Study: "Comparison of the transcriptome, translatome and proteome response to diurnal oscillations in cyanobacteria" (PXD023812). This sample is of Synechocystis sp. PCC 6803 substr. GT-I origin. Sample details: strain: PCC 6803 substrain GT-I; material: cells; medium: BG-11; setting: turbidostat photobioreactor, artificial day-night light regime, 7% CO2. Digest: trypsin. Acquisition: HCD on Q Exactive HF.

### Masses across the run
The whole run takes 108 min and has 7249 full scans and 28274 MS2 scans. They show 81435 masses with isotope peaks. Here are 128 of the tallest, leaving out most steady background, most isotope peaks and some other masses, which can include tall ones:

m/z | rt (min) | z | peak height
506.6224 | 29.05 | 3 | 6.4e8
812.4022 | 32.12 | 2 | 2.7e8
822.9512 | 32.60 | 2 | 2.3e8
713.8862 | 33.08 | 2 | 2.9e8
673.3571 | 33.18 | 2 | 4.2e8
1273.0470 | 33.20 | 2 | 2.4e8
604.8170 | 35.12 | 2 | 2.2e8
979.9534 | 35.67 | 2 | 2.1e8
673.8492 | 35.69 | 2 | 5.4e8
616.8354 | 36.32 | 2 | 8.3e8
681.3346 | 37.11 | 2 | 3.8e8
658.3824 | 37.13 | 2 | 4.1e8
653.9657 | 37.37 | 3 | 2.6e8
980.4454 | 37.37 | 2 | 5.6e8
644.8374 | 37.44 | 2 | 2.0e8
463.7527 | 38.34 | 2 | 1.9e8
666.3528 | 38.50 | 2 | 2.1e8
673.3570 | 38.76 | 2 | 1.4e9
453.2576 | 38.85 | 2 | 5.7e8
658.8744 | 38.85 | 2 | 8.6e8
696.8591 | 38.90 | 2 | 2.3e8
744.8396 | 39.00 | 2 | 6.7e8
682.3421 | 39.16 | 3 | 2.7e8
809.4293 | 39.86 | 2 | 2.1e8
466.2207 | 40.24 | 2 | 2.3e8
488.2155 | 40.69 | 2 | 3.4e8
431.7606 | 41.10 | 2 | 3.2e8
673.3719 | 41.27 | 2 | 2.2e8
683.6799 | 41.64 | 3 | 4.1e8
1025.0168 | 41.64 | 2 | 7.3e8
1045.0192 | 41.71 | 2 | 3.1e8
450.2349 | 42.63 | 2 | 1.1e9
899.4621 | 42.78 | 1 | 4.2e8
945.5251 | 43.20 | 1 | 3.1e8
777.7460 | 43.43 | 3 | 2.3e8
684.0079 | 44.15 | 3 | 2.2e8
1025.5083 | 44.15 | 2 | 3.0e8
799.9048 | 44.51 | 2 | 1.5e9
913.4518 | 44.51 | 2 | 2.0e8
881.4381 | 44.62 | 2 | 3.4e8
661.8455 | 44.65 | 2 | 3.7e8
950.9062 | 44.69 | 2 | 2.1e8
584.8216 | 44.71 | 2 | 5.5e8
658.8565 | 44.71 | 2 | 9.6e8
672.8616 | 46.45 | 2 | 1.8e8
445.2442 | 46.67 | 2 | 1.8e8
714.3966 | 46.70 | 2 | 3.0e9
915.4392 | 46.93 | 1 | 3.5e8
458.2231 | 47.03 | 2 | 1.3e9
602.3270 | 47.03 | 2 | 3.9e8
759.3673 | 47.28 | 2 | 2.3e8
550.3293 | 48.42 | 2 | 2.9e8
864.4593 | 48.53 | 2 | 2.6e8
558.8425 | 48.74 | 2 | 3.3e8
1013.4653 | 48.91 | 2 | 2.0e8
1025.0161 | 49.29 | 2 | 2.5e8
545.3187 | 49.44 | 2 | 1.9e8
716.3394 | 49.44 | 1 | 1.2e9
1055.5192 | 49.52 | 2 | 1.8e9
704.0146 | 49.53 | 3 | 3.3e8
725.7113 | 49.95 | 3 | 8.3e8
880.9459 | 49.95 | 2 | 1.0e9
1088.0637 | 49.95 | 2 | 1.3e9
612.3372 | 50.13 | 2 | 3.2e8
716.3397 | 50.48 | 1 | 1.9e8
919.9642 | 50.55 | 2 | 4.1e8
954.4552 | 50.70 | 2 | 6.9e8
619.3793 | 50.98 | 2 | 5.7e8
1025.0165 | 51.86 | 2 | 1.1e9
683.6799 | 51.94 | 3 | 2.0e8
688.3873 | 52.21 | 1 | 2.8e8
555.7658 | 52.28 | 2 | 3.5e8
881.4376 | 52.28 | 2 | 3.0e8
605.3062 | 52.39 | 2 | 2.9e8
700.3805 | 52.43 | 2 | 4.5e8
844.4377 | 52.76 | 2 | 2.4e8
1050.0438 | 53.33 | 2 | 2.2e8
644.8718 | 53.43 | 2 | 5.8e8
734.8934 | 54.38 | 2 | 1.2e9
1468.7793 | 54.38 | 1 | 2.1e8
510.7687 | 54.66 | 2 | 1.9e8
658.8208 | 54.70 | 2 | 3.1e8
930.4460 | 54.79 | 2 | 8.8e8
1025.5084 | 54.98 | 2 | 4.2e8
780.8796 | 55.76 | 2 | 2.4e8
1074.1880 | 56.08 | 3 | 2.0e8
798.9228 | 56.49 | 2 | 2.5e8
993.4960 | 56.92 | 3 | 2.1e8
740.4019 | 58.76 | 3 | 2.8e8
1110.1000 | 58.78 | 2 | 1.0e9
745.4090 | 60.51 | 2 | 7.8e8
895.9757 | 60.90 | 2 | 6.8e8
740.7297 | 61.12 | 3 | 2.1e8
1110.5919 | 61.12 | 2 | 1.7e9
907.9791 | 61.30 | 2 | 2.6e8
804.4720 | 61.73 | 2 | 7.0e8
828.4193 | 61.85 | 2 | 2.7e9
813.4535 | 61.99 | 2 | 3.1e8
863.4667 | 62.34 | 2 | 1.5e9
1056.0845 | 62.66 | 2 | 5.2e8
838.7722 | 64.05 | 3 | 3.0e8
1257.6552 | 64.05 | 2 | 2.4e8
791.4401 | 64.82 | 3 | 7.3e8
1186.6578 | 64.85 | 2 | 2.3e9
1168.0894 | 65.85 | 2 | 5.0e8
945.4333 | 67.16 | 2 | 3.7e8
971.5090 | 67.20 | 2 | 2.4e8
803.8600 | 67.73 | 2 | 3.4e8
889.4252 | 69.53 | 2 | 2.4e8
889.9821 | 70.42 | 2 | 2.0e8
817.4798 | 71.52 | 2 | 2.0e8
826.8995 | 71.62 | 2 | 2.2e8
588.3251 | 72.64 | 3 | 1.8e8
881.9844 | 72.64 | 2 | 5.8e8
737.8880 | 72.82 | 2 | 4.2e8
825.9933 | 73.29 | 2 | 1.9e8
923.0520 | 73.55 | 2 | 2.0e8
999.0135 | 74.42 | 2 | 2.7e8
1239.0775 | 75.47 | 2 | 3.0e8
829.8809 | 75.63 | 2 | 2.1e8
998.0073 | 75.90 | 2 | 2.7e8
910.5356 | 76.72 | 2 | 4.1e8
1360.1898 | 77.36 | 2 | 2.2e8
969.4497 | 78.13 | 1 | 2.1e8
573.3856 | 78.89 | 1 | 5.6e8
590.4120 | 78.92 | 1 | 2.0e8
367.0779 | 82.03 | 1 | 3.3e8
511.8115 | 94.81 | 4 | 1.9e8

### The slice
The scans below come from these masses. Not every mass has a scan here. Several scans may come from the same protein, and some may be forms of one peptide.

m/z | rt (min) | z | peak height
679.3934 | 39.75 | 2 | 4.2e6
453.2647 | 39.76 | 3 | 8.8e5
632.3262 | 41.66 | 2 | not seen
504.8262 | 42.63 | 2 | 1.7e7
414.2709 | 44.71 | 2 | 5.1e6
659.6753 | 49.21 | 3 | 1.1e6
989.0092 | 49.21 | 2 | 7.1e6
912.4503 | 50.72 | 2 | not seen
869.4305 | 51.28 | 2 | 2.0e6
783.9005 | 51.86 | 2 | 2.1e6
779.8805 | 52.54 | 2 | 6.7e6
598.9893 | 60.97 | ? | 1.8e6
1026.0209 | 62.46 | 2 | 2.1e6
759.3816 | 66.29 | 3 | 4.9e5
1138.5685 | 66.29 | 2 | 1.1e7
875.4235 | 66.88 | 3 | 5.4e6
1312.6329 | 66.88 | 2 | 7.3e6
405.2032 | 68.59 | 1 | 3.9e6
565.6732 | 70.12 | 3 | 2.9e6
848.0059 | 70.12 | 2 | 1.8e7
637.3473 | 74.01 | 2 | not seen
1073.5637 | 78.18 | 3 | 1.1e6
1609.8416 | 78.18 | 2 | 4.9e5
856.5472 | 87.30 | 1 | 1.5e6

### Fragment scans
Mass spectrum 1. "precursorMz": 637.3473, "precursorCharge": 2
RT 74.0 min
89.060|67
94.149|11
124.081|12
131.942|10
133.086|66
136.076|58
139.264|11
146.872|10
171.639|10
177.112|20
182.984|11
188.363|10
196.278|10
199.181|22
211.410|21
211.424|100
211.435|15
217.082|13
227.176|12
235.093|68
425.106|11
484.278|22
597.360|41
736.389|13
Possible sequences:
#1 LLEQILTDLTD, 90%
Protein: GTPase HflX (hflX, P73965)
Assignments: 199.181 [a2]; 217.082 [y2-H2O]; 227.176 [b2]; 235.093 [y2]; 484.278 [b4]; 597.360 [b5]

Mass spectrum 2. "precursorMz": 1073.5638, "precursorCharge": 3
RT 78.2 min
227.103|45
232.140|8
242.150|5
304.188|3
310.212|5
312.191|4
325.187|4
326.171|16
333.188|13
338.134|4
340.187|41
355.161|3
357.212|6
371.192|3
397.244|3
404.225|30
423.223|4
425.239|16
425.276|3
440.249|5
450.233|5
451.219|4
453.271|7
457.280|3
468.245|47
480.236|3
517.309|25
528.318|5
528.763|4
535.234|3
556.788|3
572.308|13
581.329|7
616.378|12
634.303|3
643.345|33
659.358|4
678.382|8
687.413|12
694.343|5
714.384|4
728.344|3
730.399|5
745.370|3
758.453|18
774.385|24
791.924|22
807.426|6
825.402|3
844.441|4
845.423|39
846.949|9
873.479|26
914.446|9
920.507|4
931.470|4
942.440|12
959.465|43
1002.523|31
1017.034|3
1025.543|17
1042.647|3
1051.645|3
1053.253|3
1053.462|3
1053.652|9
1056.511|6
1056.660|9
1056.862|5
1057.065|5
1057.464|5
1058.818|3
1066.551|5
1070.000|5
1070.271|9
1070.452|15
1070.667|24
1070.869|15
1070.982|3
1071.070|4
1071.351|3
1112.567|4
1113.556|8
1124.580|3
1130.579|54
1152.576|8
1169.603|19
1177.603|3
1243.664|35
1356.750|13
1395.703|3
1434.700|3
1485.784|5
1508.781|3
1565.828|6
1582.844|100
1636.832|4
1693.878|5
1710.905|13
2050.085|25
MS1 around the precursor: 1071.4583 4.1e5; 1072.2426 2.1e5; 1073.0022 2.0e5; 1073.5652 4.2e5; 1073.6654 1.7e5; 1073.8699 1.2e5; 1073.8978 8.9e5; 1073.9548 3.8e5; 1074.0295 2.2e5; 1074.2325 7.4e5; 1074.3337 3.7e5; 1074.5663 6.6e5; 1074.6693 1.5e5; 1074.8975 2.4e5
Possible sequences:
#1 DPIVFAMANPIPEIQPELIQEDAAVIATGR, 98%
Protein: Malic enzyme (me, P72661)
Assignments: 227.103 [internal-PE]; 232.140 [y2]; 242.150 [internal-IQ]; 310.212 [internal-PIV]; 325.187 [internal-NPI]; 326.171 [b3]; 333.188 [y3]; 340.187 [internal-IPE]; 355.161 [internal-QPE]; 371.192 [internal-EIQ]; 397.244 [a4]; 404.225 [y4]; 425.239 [b4]; 453.271 [internal-IPEI]; 457.280 [internal-PIVF]; 468.245 [internal-PEIQ]; 517.309 [y5]; 528.318 [internal-PIVFA]; 556.788 [y11-H2O²⁺]; 572.308 [b5]; 581.329 [internal-PELIQ]; 616.378 [y6]; 643.345 [b6]; 659.358 [internal-PIVFAM]; 678.382 [internal-PIPEIQ]; 687.413 [y7]; 694.343 [internal-PEIQPE]; 758.453 [y8]; 774.385 [b7]; 791.924 [y15²⁺]; 845.423 [b8]; 846.949 [y16-H2O²⁺]; 873.479 [y9]; 931.470 [a9]; 942.440 [b9-NH3]; 959.465 [b9]; 1002.523 [y10]; 1017.034 [y19-NH3²⁺]; 1025.543 [y19²⁺]; 1056.511 [b10]; 1112.567 [y11-H2O]; 1113.556 [y11-NH3]; 1130.579 [y11]; 1152.576 [b11-NH3]; 1169.603 [b11]; 1243.664 [y12]; 1356.750 [y13]; 1395.703 [b13]; 1485.784 [y14]; 1508.781 [b14]; 1565.828 [y15-NH3]; 1582.844 [y15]; 1636.832 [b15]; 1693.878 [y16-NH3]; 1710.905 [y16]; 2050.085 [y19]

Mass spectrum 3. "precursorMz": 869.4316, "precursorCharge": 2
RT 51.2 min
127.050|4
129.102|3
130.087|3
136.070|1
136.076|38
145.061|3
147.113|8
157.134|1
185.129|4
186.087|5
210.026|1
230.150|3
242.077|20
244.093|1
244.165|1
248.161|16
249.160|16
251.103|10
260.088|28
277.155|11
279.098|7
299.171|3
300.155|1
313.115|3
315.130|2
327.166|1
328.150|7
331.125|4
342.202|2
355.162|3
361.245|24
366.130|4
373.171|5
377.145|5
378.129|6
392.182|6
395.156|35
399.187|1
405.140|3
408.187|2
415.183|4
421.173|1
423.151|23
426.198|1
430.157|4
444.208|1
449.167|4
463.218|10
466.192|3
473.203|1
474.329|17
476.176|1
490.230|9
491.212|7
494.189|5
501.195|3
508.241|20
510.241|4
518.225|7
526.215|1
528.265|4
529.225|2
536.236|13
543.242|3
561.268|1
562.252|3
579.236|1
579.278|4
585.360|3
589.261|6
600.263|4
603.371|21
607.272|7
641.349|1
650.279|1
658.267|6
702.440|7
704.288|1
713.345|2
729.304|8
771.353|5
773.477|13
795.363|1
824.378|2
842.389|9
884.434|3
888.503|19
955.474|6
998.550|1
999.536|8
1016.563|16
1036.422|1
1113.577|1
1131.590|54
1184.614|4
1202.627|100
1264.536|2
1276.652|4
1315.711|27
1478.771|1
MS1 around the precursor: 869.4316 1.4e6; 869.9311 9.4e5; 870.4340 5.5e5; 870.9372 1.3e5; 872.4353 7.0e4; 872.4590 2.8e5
Possible sequences:
#1 GSDYLADQDAVEILTK, 99%
Protein: Succinate dehydrogenase flavoprotein subunit (frdA, P73479)
Assignments: 127.050 [b2-H2O]; 129.102 [y1-H2O]; 130.087 [y1-NH3]; 136.076 [immonium Y]; 145.061 [b2]; 147.113 [y1]; 157.134 [internal-LA-CO]; 185.129 [internal-LA]; 230.150 [y2-H2O]; 242.077 [b3-H2O]; 244.093 [internal-DQ]; 248.161 [y2]; 249.160 [internal-YL-CO]; 251.103 [internal-DY-CO]; 260.088 [b3]; 277.155 [internal-YL]; 279.098 [internal-DY]; 300.155 [internal-LAD]; 315.130 [internal-ADQ]; 342.202 [internal-VEI]; 361.245 [y3]; 366.130 [internal-SDY]; 392.182 [internal-DYL]; 395.156 [a4]; 405.140 [b4-H2O]; 415.183 [internal-DAVE]; 423.151 [b4]; 430.157 [internal-ADQD]; 463.218 [internal-DYLA]; 474.329 [y4]; 508.241 [a5]; 518.225 [b5-H2O]; 536.236 [b5]; 579.278 [a6]; 585.360 [y5-H2O]; 589.261 [b6-H2O]; 603.371 [y5]; 607.272 [b6]; 702.440 [y6]; 704.288 [b7-H2O]; 773.477 [y7]; 888.503 [y8]; 998.550 [y9-H2O]; 999.536 [y9-NH3]; 1016.563 [y9]; 1036.422 [b10]; 1113.577 [y10-H2O]; 1131.590 [y10]; 1184.614 [y11-H2O]; 1202.627 [y11]; 1264.536 [b12]; 1315.711 [y12]; 1478.771 [y13]

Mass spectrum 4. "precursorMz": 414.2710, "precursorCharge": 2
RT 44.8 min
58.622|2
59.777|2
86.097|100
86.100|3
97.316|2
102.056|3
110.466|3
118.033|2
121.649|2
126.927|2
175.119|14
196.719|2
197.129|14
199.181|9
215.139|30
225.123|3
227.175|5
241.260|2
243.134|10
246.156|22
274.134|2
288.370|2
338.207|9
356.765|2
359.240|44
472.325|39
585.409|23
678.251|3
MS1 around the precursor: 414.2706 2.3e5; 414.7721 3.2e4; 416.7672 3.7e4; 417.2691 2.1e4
Possible sequences:
#1 ELLLIAR, 99%
Protein: Long-chain acyl-[acyl-carrier-protein] reductase (sll0209, Q55687)
Assignments: 86.097 [immonium L/I]; 102.056 [a1]; 175.119 [y1]; 199.181 [internal-LL-CO]; 215.139 [a2]; 225.123 [b2-H2O]; 227.175 [internal-LL]; 243.134 [b2]; 246.156 [y2]; 338.207 [b3-H2O]; 359.240 [y3]; 472.325 [y4]; 585.409 [y5]

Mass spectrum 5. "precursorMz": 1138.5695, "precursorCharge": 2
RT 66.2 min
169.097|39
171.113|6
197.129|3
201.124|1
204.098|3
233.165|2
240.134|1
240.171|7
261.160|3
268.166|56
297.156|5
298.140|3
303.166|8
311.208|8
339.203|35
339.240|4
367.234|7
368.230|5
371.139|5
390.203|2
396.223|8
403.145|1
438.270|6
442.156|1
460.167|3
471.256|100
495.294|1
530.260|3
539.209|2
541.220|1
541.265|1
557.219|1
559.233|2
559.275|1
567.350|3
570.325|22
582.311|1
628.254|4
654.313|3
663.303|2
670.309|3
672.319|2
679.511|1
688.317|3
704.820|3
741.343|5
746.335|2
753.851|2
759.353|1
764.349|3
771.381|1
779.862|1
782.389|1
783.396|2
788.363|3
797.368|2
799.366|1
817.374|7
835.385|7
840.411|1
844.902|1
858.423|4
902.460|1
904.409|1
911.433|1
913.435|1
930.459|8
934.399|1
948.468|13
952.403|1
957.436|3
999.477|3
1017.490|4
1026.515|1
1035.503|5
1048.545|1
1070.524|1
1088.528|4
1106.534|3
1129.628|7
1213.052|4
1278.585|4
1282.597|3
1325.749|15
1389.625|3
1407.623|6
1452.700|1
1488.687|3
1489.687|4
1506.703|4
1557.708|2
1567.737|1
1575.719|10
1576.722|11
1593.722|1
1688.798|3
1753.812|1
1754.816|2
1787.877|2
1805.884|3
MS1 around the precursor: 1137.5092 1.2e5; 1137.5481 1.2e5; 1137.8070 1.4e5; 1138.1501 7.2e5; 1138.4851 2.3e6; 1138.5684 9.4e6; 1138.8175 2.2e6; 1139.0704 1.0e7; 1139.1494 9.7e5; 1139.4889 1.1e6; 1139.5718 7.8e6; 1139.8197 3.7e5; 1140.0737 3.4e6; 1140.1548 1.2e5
Possible sequences:
#1 FLEGTDTALSAGDEVSIVPAVAGG, 99%
Protein: Putative sulfur carrier protein slr0821 (slr0821, P74060)
Assignments: 169.097 [internal-PA]; 171.113 [internal-AV]; 197.129 [internal-VP]; 201.124 [internal-LS]; 204.098 [y3]; 233.165 [a2]; 261.160 [b2]; 268.166 [internal-VPA]; 303.166 [y4]; 339.203 [internal-PAVA]; 367.234 [internal-VPAV]; 390.203 [b3]; 396.223 [internal-PAVAG]; 403.145 [internal-EGTD]; 471.256 [y6]; 530.260 [b5-H2O]; 570.325 [y7]; 663.303 [b6]; 746.335 [b7-H2O]; 764.349 [b7]; 817.374 [b8-H2O]; 835.385 [b8]; 930.459 [b9-H2O]; 948.468 [b9]; 1017.490 [b10-H2O]; 1035.503 [b10]; 1088.528 [b11-H2O]; 1106.534 [b11]; 1278.585 [b13]; 1389.625 [b14-H2O]; 1407.623 [b14]; 1488.687 [b15-H2O]; 1489.687 [b15-H2O 13C]; 1506.703 [b15]; 1575.719 [b16-H2O]; 1576.722 [b16-H2O 13C]; 1593.722 [b16]; 1688.798 [b17-H2O]; 1787.877 [b18-H2O]; 1805.884 [b18]

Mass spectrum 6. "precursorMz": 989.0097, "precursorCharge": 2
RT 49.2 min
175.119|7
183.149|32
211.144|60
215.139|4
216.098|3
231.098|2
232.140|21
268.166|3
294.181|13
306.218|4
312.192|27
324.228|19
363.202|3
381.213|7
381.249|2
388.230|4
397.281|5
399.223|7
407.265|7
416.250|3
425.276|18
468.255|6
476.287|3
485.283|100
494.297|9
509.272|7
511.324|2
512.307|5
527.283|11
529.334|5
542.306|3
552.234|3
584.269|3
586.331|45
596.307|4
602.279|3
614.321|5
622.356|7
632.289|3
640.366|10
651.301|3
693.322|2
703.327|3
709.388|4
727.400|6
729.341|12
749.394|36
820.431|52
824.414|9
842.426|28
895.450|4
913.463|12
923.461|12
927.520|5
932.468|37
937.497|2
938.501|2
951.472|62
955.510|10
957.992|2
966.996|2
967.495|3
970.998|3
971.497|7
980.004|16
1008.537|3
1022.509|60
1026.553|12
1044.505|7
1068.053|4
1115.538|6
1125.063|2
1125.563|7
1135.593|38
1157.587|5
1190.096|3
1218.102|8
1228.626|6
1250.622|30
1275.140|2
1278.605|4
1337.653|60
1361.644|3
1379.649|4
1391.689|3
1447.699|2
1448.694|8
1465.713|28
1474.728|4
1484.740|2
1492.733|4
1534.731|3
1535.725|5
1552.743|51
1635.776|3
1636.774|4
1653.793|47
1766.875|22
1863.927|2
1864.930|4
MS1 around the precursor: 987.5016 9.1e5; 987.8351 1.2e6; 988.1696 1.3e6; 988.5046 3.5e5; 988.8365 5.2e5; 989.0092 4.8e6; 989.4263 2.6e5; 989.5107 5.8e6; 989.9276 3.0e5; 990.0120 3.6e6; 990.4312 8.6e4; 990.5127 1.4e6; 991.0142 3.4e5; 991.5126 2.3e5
Possible sequences:
#1 IPLTSQSDLAMAYTPGVGR, 99%
Protein: Malic enzyme (me, P72661)
Assignments: 175.119 [y1]; 183.149 [a2]; 211.144 [b2]; 215.139 [internal-LT]; 216.098 [internal-SQ]; 232.140 [y2]; 294.181 [internal-PLT-H2O]; 306.218 [b3-H2O]; 312.192 [internal-PLT]; 324.228 [b3]; 388.230 [y4]; 397.281 [a4]; 399.223 [internal-PLTS]; 407.265 [b4-H2O]; 425.276 [b4]; 468.255 [y5-NH3]; 485.283 [y5]; 494.297 [b5-H2O]; 512.307 [b5]; 527.283 [internal-PLTSQ]; 586.331 [y6]; 622.356 [b6-H2O]; 640.366 [b6]; 709.388 [b7-H2O]; 727.400 [b7]; 749.394 [y7]; 820.431 [y8]; 824.414 [b8-H2O]; 842.426 [b8]; 923.461 [y18-H2O²⁺]; 927.520 [a9]; 932.468 [y18²⁺]; 937.497 [b9-H2O]; 938.501 [b9-H2O 13C]; 951.472 [y9]; 955.510 [b9]; 980.004 [precursor-H2O²⁺]; 1008.537 [b10-H2O]; 1022.509 [y10]; 1026.553 [b10]; 1135.593 [y11]; 1157.587 [b11]; 1228.626 [b12]; 1250.622 [y12]; 1337.653 [y13]; 1391.689 [b13]; 1447.699 [y14-H2O]; 1448.694 [y14-NH3]; 1465.713 [y14]; 1474.728 [b14-H2O]; 1492.733 [b14]; 1534.731 [y15-H2O]; 1535.725 [y15-NH3]; 1552.743 [y15]; 1635.776 [y16-H2O]; 1636.774 [y16-NH3]; 1653.793 [y16]; 1766.875 [y17]; 1863.927 [y18]; 1864.930 [y18 13C]

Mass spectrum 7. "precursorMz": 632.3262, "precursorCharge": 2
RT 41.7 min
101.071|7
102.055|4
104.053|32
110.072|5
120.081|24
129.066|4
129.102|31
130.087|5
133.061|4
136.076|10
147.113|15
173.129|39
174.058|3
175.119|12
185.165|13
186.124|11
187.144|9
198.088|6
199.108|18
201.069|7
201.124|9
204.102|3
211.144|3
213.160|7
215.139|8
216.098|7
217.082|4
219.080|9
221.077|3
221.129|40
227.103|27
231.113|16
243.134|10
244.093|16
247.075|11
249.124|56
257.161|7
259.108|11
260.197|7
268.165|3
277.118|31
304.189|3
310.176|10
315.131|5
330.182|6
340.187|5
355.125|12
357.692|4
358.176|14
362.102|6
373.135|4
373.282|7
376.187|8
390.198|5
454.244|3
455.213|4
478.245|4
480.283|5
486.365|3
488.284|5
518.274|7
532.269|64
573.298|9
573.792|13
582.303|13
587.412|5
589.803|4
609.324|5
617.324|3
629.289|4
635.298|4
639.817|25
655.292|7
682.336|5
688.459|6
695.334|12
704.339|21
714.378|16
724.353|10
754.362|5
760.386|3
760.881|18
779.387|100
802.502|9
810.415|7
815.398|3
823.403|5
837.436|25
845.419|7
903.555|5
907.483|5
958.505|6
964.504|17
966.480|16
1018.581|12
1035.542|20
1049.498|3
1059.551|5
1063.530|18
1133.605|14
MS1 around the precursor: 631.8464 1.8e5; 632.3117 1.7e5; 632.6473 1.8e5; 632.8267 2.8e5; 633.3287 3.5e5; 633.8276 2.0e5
Possible sequences:
#1 SLPEIDEAVYK, 99%
Protein: Succinate dehydrogenase flavoprotein subunit (frdA, P73479)
Assignments: 102.055 [immonium E]; 129.102 [y1-H2O]; 130.087 [y1-NH3]; 136.076 [immonium Y]; 147.113 [y1]; 173.129 [a2]; 201.124 [b2]; 310.176 [y2]; 480.283 [y4]; 532.269 [y9²⁺]; 609.324 [y5]; 724.353 [y6]; 837.436 [y7]; 966.480 [y8]; 1063.530 [y9]
Likely co-fragmented peptide: MDDTNTTLLLK, charge 2, m/z 632.83; its peaks: 247.075 [b2]; 260.197 [y2]; 362.102 [b3]; 373.282 [y3]; 486.365 [y4]; 587.412 [y5]; 688.459 [y6]; 802.502 [y7]; 903.555 [y8]; 1018.581 [y9]; 1133.605 [y10]

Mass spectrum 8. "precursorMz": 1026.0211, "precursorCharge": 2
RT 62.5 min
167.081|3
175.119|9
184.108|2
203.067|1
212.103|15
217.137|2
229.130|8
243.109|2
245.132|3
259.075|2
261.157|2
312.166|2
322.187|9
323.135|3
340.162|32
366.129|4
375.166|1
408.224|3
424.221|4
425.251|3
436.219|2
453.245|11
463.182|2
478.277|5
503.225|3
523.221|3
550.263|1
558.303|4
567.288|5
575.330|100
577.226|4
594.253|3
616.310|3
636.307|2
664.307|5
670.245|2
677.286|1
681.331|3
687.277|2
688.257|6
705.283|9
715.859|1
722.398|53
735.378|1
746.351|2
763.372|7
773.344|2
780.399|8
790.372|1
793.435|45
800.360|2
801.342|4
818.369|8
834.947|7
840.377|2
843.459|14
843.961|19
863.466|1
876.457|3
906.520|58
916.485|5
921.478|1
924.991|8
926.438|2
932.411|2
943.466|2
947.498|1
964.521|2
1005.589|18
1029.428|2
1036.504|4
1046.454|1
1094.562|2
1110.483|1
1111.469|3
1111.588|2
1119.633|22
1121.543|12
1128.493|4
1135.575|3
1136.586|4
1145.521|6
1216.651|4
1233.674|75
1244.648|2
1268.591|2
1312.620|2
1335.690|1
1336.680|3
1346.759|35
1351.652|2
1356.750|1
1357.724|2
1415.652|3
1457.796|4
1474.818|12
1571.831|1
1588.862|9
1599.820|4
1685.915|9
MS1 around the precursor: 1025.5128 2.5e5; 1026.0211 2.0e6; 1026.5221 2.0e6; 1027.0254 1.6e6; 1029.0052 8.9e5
Possible sequences:
#1 SDYPNQINNVLAFPGVFR, 99%
Protein: Malic enzyme (me, P72661)
Assignments: 175.119 [y1]; 184.108 [internal-PN-CO]; 203.067 [b2]; 212.103 [internal-PN]; 243.109 [internal-NQ]; 322.187 [y2]; 340.162 [internal-PNQ]; 366.129 [b3]; 375.166 [internal-YPN]; 453.245 [internal-PNQI]; 463.182 [b4]; 478.277 [y4]; 503.225 [internal-YPNQ]; 558.303 [y5-NH3]; 567.288 [internal-PNQIN]; 575.330 [y5]; 577.226 [b5]; 677.286 [a6]; 681.331 [internal-PNQINN]; 687.277 [b6-H2O]; 688.257 [b6-NH3]; 705.283 [b6]; 722.398 [y6]; 790.372 [a7]; 793.435 [y7]; 800.360 [b7-H2O]; 801.342 [b7-NH3]; 818.369 [b7]; 834.947 [y15-NH3²⁺]; 843.459 [y15²⁺]; 843.961 [y15²⁺ 13C]; 906.520 [y8]; 916.485 [y16-NH3²⁺]; 924.991 [y16²⁺]; 932.411 [b8]; 1005.589 [y9]; 1029.428 [b9-NH3]; 1046.454 [b9]; 1119.633 [y10]; 1128.493 [b10-NH3]; 1145.521 [b10]; 1216.651 [y11-NH3]; 1233.674 [y11]; 1312.620 [b12-NH3]; 1346.759 [y12]; 1457.796 [y13-NH3]; 1474.818 [y13]; 1571.831 [y14-NH3]; 1588.862 [y14]; 1685.915 [y15]

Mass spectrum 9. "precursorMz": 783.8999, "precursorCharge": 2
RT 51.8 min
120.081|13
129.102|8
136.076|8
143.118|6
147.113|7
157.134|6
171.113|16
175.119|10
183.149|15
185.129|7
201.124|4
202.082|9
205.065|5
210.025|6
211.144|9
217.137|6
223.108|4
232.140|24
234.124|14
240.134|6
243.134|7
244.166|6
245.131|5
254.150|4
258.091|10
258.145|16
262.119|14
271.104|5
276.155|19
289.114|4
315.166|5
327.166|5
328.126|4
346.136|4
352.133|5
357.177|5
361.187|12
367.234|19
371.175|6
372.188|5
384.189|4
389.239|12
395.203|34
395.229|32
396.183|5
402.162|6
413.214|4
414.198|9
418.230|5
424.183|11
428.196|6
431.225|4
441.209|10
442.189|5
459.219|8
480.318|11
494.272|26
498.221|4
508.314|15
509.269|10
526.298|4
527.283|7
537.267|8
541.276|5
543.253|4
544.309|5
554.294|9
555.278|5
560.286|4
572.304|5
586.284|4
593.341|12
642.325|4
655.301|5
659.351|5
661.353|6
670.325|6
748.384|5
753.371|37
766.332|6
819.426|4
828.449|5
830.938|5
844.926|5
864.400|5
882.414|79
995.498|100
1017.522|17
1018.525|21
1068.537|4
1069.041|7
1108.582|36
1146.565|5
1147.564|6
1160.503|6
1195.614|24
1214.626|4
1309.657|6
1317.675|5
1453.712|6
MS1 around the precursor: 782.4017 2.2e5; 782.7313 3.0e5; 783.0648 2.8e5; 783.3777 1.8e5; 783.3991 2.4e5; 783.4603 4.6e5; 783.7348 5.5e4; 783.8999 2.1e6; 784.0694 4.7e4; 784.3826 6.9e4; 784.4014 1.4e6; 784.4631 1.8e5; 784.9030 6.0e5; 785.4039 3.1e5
Possible sequences:
#1 LGSNSLLEC(+57.02)VVYGR, 99%
Protein: Succinate dehydrogenase flavoprotein subunit (frdA, P73479)
Assignments: 136.076 [immonium Y]; 143.118 [a2]; 171.113 [b2]; 175.119 [y1]; 201.124 [internal-SL]; 202.082 [internal-SN]; 232.140 [y2]; 240.134 [b3-H2O]; 243.134 [internal-LE]; 258.145 [b3]; 271.104 [internal-SNS-H2O]; 289.114 [internal-SNS]; 315.166 [internal-NSL]; 346.136 [internal-GSNS]; 372.188 [b4]; 395.203 [y3]; 431.225 [a5]; 441.209 [b5-H2O]; 442.189 [b5-NH3]; 459.219 [b5]; 494.272 [y4]; 544.309 [a6]; 554.294 [b6-H2O]; 555.278 [b6-NH3]; 572.304 [b6]; 593.341 [y5]; 753.371 [y6]; 864.400 [y7-H2O]; 882.414 [y7]; 995.498 [y8]; 1108.582 [y9]; 1195.614 [y10]; 1309.657 [y11]; 1453.712 [y13]
Likely co-fragmented peptide: NFVAAGVPC(+57.02)LGIEPTASTAAAAEK, charge 3, m/z 782.40; its peaks: 147.113 [y1]; 262.119 [b2]; 276.155 [y2]; 361.187 [b3]; 418.230 [y4]; 560.286 [b6]; 659.351 [b7]; 661.353 [y7]; 748.384 [y8]; 819.426 [y9]; 1017.522 [y11]; 1146.565 [y12]

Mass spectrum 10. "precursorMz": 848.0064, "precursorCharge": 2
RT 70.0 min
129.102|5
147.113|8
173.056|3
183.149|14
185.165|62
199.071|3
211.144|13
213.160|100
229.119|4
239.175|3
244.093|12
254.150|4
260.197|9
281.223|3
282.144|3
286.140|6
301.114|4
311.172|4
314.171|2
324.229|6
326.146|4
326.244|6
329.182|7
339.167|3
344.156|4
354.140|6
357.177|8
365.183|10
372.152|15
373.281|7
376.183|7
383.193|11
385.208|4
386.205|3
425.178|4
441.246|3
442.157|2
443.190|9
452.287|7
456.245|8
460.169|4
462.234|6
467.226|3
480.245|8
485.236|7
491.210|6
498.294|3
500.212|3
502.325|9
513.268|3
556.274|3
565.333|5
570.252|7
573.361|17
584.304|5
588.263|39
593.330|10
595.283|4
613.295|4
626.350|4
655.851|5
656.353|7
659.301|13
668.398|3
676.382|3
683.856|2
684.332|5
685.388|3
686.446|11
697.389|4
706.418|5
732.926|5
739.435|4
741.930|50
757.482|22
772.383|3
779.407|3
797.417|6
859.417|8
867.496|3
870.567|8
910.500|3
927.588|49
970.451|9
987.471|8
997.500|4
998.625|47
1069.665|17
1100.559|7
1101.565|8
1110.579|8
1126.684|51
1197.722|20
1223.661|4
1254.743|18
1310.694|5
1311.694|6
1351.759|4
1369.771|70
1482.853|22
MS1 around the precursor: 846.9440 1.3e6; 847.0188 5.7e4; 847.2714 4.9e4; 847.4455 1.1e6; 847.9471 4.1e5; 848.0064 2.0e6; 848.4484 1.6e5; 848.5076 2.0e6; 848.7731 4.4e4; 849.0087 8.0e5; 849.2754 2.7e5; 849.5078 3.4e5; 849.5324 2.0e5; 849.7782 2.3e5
Possible sequences:
#1 IVIN(+0.98)GAGAAGLAIAELLK, 99%
Protein: Malic enzyme (me, P72661)
Assignments: 129.102 [y1-H2O]; 147.113 [y1]; 173.056 [internal-N(+0.98)G]; 185.165 [a2]; 213.160 [b2]; 229.119 [internal-IN(+0.98)]; 244.093 [internal-N(+0.98)GA]; 260.197 [y2]; 286.140 [internal-IN(+0.98)G]; 301.114 [internal-N(+0.98)GAG]; 314.171 [internal-IAE]; 326.244 [b3]; 357.177 [internal-IN(+0.98)GA]; 373.281 [y3]; 385.208 [internal-VIN(+0.98)G]; 498.294 [b5]; 502.325 [y4]; 573.361 [y5]; 626.350 [b7]; 676.382 [y15-H2O²⁺]; 685.388 [y15²⁺]; 686.446 [y6]; 697.389 [b8]; 732.926 [y16-H2O²⁺]; 741.930 [y16²⁺]; 757.482 [y7]; 870.567 [y8]; 927.588 [y9]; 998.625 [y10]; 1069.665 [y11]; 1126.684 [y12]; 1197.722 [y13]; 1254.743 [y14]; 1351.759 [y15-H2O]; 1369.771 [y15]; 1482.853 [y16]

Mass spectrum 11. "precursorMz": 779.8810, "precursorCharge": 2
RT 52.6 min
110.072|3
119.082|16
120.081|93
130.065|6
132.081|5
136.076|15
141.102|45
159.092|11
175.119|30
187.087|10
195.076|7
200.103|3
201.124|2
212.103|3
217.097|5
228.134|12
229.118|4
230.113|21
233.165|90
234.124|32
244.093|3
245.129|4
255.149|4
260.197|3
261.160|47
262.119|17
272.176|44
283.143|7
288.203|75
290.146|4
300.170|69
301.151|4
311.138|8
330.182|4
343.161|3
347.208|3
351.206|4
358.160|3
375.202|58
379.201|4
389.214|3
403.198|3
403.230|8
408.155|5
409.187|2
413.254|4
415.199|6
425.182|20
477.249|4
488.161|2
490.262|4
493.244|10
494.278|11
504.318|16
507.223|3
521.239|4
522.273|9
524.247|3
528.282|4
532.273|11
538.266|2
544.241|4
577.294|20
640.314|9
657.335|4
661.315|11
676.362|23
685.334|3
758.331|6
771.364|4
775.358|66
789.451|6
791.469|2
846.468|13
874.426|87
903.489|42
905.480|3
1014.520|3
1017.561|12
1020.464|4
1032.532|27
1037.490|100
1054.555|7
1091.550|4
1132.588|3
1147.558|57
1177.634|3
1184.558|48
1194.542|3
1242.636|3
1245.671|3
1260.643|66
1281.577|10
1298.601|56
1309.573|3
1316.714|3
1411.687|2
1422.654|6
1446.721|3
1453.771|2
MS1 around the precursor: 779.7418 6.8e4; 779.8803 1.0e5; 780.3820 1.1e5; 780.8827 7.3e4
Possible sequences:
#1 FLNFYVNEEDIR, 99%
Protein: Putative sulfur carrier protein slr0821 (slr0821, P74060)
Assignments: 120.081 [immonium F]; 136.076 [immonium Y]; 175.119 [y1]; 201.124 [internal-DI-CO]; 228.134 [internal-LN]; 229.118 [internal-DI]; 233.165 [a2]; 234.124 [internal-NF-CO]; 244.093 [internal-NE]; 261.160 [b2]; 262.119 [internal-NF]; 283.143 [internal-FY-CO]; 288.203 [y2]; 311.138 [internal-FY]; 343.161 [internal-VNE]; 347.208 [a3]; 358.160 [internal-EDI]; 375.202 [b3]; 403.230 [y3]; 425.182 [internal-NFY]; 488.161 [internal-NEED]; 494.278 [a4]; 522.273 [b4]; 524.247 [internal-NFYV]; 532.273 [y4]; 538.266 [internal-LNFY]; 657.335 [a5]; 661.315 [y5]; 685.334 [b5]; 758.331 [y6-NH3]; 771.364 [precursor-NH3²⁺]; 775.358 [y6]; 874.426 [y7]; 1020.464 [y8-NH3]; 1037.490 [y8]; 1184.558 [y9]; 1281.577 [y10-NH3]; 1298.601 [y10]; 1411.687 [y11]
Likely co-fragmented peptide: IWLDEGGIVSTVDR, charge 2, m/z 780.41; its peaks: 290.146 [y2]; 300.170 [b2]; 389.214 [y3]; 413.254 [b3]; 490.262 [y4]; 528.282 [b4]; 577.294 [y5]; 676.362 [y6]; 789.451 [y7]; 846.468 [y8]; 903.489 [y9]; 1032.532 [y10]; 1147.558 [y11]; 1260.643 [y12]; 1446.721 [y13]

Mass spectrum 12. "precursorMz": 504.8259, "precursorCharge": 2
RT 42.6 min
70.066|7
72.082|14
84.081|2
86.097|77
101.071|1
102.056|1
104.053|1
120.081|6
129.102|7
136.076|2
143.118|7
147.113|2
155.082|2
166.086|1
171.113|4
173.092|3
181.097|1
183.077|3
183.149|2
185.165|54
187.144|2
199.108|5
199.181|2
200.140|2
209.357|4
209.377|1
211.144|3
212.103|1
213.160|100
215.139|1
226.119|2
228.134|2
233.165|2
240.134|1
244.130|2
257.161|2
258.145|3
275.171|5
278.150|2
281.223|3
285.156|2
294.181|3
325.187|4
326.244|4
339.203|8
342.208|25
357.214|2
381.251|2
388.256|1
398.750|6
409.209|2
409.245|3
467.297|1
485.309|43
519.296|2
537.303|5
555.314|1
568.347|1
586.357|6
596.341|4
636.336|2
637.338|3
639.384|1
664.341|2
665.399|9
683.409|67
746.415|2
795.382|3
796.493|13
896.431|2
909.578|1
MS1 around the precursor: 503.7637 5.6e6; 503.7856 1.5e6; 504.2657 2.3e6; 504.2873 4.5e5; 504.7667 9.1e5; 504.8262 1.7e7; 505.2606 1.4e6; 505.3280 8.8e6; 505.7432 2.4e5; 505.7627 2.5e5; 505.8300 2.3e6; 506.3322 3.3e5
Possible sequences:
#1 VLIPTPLQK, 99%
Protein: Putative sulfur carrier protein slr0821 (slr0821, P74060)
Assignments: 70.066 [immonium P]; 72.082 [immonium V]; 84.081 [immonium K-NH3]; 86.097 [immonium L/I]; 101.071 [immonium Q]; 129.102 [y1-H2O]; 147.113 [y1]; 171.113 [internal-PT-CO]; 181.097 [internal-PT-H2O]; 183.149 [internal-IP-CO]; 185.165 [a2]; 199.108 [internal-PT]; 211.144 [internal-IP]; 213.160 [b2]; 257.161 [y2-H2O]; 258.145 [y2-NH3]; 275.171 [y2]; 326.244 [b3]; 339.203 [internal-PLQ]; 342.208 [y6²⁺]; 388.256 [y3]; 398.750 [y7²⁺]; 409.245 [internal-IPTP]; 467.297 [y4-H2O]; 485.309 [y4]; 537.303 [internal-PTPLQ]; 568.347 [y5-H2O]; 586.357 [y5]; 665.399 [y6-H2O]; 683.409 [y6]; 796.493 [y7]; 909.578 [y8]

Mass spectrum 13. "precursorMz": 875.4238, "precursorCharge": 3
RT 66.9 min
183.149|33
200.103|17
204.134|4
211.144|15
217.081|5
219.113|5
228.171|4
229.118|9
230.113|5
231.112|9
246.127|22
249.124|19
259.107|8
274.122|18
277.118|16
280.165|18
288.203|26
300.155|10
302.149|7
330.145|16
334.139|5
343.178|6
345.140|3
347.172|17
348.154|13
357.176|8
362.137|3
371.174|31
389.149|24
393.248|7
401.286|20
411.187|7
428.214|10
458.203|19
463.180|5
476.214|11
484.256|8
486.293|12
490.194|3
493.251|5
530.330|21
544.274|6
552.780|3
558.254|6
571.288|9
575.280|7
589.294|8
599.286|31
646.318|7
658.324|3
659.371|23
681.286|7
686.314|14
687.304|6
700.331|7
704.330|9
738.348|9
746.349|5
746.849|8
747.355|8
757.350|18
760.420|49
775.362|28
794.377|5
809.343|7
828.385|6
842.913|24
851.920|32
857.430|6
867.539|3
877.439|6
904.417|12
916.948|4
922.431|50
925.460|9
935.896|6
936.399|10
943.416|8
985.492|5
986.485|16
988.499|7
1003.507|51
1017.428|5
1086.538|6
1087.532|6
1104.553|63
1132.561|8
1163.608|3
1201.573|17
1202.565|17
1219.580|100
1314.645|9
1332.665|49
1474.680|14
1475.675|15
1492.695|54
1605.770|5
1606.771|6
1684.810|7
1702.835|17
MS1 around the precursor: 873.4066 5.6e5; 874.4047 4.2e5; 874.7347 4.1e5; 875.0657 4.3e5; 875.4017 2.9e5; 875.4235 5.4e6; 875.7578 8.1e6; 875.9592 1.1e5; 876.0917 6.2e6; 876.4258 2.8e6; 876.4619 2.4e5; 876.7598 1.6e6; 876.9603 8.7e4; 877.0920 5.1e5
Possible sequences:
#1 EFAQLDAFPIC(+57.02)LDTQDTEEIIR, 99%
Protein: Malic enzyme (me, P72661)
Assignments: 183.149 [internal-PI-CO]; 200.103 [internal-AQ]; 211.144 [internal-PI]; 217.081 [internal-DT]; 219.113 [internal-FA]; 229.118 [internal-LD]; 230.113 [internal-TQ]; 246.127 [internal-IC(+57.02)-CO]; 249.124 [a2]; 259.107 [b2-H2O]; 274.122 [internal-IC(+57.02)]; 277.118 [b2]; 288.203 [y2]; 300.155 [internal-LDA]; 330.145 [b3-H2O]; 334.139 [internal-DAF]; 345.140 [internal-DTQ]; 347.172 [internal-FAQ]; 348.154 [b3]; 357.176 [internal-QLD]; 371.174 [internal-PIC(+57.02)]; 389.149 [internal-C(+57.02)LD]; 401.286 [y3]; 428.214 [internal-AQLD]; 458.203 [b4-H2O]; 476.214 [b4]; 484.256 [internal-PIC(+57.02)L]; 490.194 [internal-C(+57.02)LDT]; 493.251 [y8-H2O²⁺]; 530.330 [y4]; 552.780 [y9²⁺]; 571.288 [b5-H2O]; 589.294 [b5]; 599.286 [internal-PIC(+57.02)LD]; 658.324 [y11-NH3²⁺]; 659.371 [y5]; 686.314 [b6-H2O]; 687.304 [b6-NH3]; 700.331 [internal-PIC(+57.02)LDT]; 704.330 [b6]; 746.849 [y12²⁺]; 747.355 [y12²⁺ 13C]; 757.350 [b7-H2O]; 760.420 [y6]; 775.362 [b7]; 842.913 [y14-H2O²⁺]; 851.920 [y14²⁺]; 857.430 [y7-H2O]; 904.417 [b8-H2O]; 916.948 [y15-NH3²⁺]; 922.431 [b8]; 925.460 [y15²⁺]; 985.492 [y8-H2O]; 986.485 [y8-NH3]; 1003.507 [y8]; 1086.538 [y9-H2O]; 1087.532 [y9-NH3]; 1104.553 [y9]; 1132.561 [b10]; 1201.573 [y10-H2O]; 1219.580 [y10]; 1314.645 [y11-H2O]; 1332.665 [y11]; 1474.680 [y12-H2O]; 1475.675 [y12-NH3]; 1492.695 [y12]; 1605.770 [y13]; 1606.771 [y13 13C]; 1684.810 [y14-H2O]; 1702.835 [y14]

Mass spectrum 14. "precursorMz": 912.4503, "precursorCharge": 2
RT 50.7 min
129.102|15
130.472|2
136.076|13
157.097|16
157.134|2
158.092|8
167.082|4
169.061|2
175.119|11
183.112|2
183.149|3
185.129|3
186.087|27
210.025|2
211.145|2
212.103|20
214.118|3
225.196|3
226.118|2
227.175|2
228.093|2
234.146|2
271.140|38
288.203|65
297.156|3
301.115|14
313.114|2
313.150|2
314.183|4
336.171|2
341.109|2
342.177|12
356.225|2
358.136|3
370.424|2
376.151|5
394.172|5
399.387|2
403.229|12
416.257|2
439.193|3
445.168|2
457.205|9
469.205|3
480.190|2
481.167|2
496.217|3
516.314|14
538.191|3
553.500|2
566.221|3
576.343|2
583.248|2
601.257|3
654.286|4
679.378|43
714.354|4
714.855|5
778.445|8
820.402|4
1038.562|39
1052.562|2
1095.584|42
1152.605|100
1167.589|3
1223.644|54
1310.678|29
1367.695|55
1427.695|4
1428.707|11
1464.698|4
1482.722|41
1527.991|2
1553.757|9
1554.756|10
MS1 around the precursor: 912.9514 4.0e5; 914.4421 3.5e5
Possible sequences:
#1 GVNADGSAGGPYVYLDLR, 99%
Protein: Succinate dehydrogenase flavoprotein subunit (frdA, P73479)
Assignments: 129.102 [a2]; 136.076 [immonium Y]; 157.097 [b2]; 158.092 [y1-NH3]; 175.119 [y1]; 186.087 [internal-NA]; 212.103 [internal-GGP]; 214.118 [internal-VN]; 271.140 [b3]; 288.203 [y2]; 301.115 [internal-NAD]; 314.183 [a4]; 342.177 [b4]; 358.136 [internal-NADG]; 403.229 [y3]; 439.193 [b5-H2O]; 457.205 [b5]; 496.217 [b6-H2O]; 516.314 [y4]; 583.248 [b7-H2O]; 601.257 [b7]; 654.286 [b8-H2O]; 679.378 [y5]; 778.445 [y6]; 1038.562 [y8]; 1095.584 [y9]; 1152.605 [y10]; 1223.644 [y11]; 1310.678 [y12]; 1367.695 [y13]; 1482.722 [y14]; 1553.757 [y15]; 1554.756 [y15 13C]

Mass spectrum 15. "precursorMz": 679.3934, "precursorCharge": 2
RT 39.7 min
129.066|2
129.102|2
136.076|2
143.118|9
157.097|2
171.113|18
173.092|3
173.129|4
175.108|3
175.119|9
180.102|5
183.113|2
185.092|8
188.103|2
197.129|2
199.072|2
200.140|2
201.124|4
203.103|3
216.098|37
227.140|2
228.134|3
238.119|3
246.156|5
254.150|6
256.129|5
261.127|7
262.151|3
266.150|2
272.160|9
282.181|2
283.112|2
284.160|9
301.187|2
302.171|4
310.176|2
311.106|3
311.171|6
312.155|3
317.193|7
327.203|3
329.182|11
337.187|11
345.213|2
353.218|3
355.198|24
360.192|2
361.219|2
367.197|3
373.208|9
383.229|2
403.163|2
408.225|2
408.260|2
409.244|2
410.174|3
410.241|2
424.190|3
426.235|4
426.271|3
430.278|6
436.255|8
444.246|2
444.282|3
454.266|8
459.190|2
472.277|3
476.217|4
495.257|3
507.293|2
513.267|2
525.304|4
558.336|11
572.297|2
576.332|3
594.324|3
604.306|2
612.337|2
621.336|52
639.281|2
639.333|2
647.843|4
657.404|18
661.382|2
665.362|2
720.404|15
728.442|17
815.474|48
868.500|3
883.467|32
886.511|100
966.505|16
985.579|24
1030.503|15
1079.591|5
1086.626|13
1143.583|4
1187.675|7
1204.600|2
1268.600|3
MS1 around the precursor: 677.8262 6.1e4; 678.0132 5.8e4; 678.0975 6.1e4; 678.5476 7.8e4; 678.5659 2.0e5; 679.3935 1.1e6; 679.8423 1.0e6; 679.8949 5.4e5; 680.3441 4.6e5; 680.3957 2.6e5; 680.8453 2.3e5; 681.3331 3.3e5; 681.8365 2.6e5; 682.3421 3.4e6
Possible sequences:
#1 VATTVASAVQLAAR, 99%
Protein: Malic enzyme (me, P72661)
Assignments: 143.118 [a2]; 171.113 [b2]; 173.092 [internal-AT]; 173.129 [internal-TV-CO]; 175.108 [internal-TT-CO]; 175.119 [y1]; 183.113 [internal-TV-H2O]; 185.092 [internal-TT-H2O]; 200.140 [internal-VQ-CO]; 201.124 [internal-TV]; 203.103 [internal-TT]; 228.134 [internal-VQ]; 246.156 [y2]; 254.150 [b3-H2O]; 272.160 [b3]; 284.160 [internal-TTV-H2O]; 302.171 [internal-TTV]; 317.193 [y3]; 345.213 [a4]; 355.198 [b4-H2O]; 373.208 [b4]; 430.278 [y4]; 444.282 [a5]; 454.266 [b5-H2O]; 472.277 [b5]; 525.304 [b6-H2O]; 558.336 [y5]; 612.337 [b7-H2O]; 657.404 [y6]; 728.442 [y7]; 815.474 [y8]; 868.500 [y9-H2O]; 886.511 [y9]; 985.579 [y10]; 1086.626 [y11]; 1187.675 [y12]
Likely co-fragmented peptide: TNIM(+15.99)YVPYVSR, charge 2, m/z 679.84; its peaks: 216.098 [b2]; 262.151 [y2]; 329.182 [b3]; 361.219 [y3]; 476.217 [b4]; 621.336 [y5]; 639.281 [b5]; 720.404 [y6]; 883.467 [y7]; 1030.503 [y8]; 1143.583 [y9]

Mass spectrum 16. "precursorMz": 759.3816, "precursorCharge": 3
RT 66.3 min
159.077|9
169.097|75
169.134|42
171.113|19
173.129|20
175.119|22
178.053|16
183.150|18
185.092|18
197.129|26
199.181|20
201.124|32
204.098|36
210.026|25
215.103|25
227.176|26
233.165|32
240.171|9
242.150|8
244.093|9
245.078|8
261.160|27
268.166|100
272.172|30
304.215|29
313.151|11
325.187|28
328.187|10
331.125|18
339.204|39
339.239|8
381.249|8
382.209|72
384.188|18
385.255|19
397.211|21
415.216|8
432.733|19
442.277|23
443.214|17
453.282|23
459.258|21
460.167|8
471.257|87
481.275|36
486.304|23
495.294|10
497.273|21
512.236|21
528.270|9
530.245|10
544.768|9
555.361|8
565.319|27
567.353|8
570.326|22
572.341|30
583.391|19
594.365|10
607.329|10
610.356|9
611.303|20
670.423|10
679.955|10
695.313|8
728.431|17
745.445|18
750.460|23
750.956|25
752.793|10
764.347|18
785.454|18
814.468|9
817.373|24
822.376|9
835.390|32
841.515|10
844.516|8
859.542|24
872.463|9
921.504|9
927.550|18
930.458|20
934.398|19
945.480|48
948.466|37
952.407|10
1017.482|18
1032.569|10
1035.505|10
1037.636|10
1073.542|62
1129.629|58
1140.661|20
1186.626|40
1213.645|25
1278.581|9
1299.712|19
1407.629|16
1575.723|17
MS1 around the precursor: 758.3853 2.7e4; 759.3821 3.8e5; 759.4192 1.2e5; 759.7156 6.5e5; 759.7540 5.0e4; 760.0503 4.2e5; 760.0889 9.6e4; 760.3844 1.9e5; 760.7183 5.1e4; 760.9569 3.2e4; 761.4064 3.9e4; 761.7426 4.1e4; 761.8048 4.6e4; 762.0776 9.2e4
Same neutral mass as scan 5, in a different charge state and at about the same time. Recurring here: scan 5's b8, b9, b10, b13, b14, y3, y6 and y7.
Possible sequences:
#1 FLEGTDTALSAGDEVSIVPAVAGG, 90%
Protein: Putative sulfur carrier protein slr0821 (slr0821, P74060)
Assignments: 204.098 [y3]; 233.165 [a2]; 261.160 [b2]; 471.257 [y6]; 570.326 [y7]; 764.347 [b7]; 817.373 [b8-H2O]; 835.390 [b8]; 930.458 [b9-H2O]; 948.466 [b9]; 1017.482 [b10-H2O]; 1035.505 [b10]; 1278.581 [b13]; 1407.629 [b14]; 1575.723 [b16-H2O]

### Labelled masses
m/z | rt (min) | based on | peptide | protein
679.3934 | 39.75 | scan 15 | VATTVASAVQLAAR | Malic enzyme (P72661)
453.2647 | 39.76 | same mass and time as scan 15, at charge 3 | VATTVASAVQLAAR | Malic enzyme (P72661)
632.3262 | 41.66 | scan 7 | SLPEIDEAVYK | frdA
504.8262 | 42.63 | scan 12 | VLIPTPLQK | slr0821
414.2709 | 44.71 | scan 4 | ELLLIAR | sll0209
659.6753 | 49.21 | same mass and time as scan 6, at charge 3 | IPLTSQSDLAMAYTPGVGR | Malic enzyme (P72661)
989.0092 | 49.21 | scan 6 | IPLTSQSDLAMAYTPGVGR | Malic enzyme (P72661)
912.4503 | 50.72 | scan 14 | GVNADGSAGGPYVYLDLR | frdA
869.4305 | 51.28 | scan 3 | GSDYLADQDAVEILTK | frdA
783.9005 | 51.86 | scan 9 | LGSNSLLEC(+57.02)VVYGR | frdA
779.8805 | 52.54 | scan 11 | FLNFYVNEEDIR | slr0821
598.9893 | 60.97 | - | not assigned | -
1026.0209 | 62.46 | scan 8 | SDYPNQINNVLAFPGVFR | Malic enzyme (P72661)
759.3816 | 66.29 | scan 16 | FLEGTDTALSAGDEVSIVPAVAGG | slr0821
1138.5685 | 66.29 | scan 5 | FLEGTDTALSAGDEVSIVPAVAGG | slr0821
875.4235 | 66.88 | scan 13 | EFAQLDAFPIC(+57.02)LDTQDTEEIIR | Malic enzyme (P72661)
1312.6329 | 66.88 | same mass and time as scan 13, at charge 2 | EFAQLDAFPIC(+57.02)LDTQDTEEIIR | Malic enzyme (P72661)
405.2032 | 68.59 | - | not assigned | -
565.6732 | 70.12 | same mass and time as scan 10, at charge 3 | IVIN(+0.98)GAGAAGLAIAELLK | Malic enzyme (P72661)
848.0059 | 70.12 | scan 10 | IVIN(+0.98)GAGAAGLAIAELLK | Malic enzyme (P72661)
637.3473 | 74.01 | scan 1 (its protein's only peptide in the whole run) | LLEQILTDLTD | hflX (rests on one peptide)
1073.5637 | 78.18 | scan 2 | DPIVFAMANPIPEIQPELIQEDAAVIATGR | Malic enzyme (P72661)
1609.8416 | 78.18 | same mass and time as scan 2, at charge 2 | DPIVFAMANPIPEIQPELIQEDAAVIATGR | Malic enzyme (P72661)
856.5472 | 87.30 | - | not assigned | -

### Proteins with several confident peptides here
- Scans 2, 6, 8, 10, 13 and 15: 6 peptides of Malic enzyme (me, P72661). These scans cover residues 103-121, 176-197, 266-283, 351-398 and 443-456 of its 463 residues.
- Scans 3, 7, 9 and 14: 4 peptides of Succinate dehydrogenase flavoprotein subunit (frdA, P73479). These scans cover residues 74-89, 293-310, 390-403 and 417-427 of its 575 residues.
- Scans 5, 11, 12 and 16: 3 peptides of Putative sulfur carrier protein slr0821 (slr0821, P74060). These scans cover residues 23-31 and 74-109 of its 109 residues.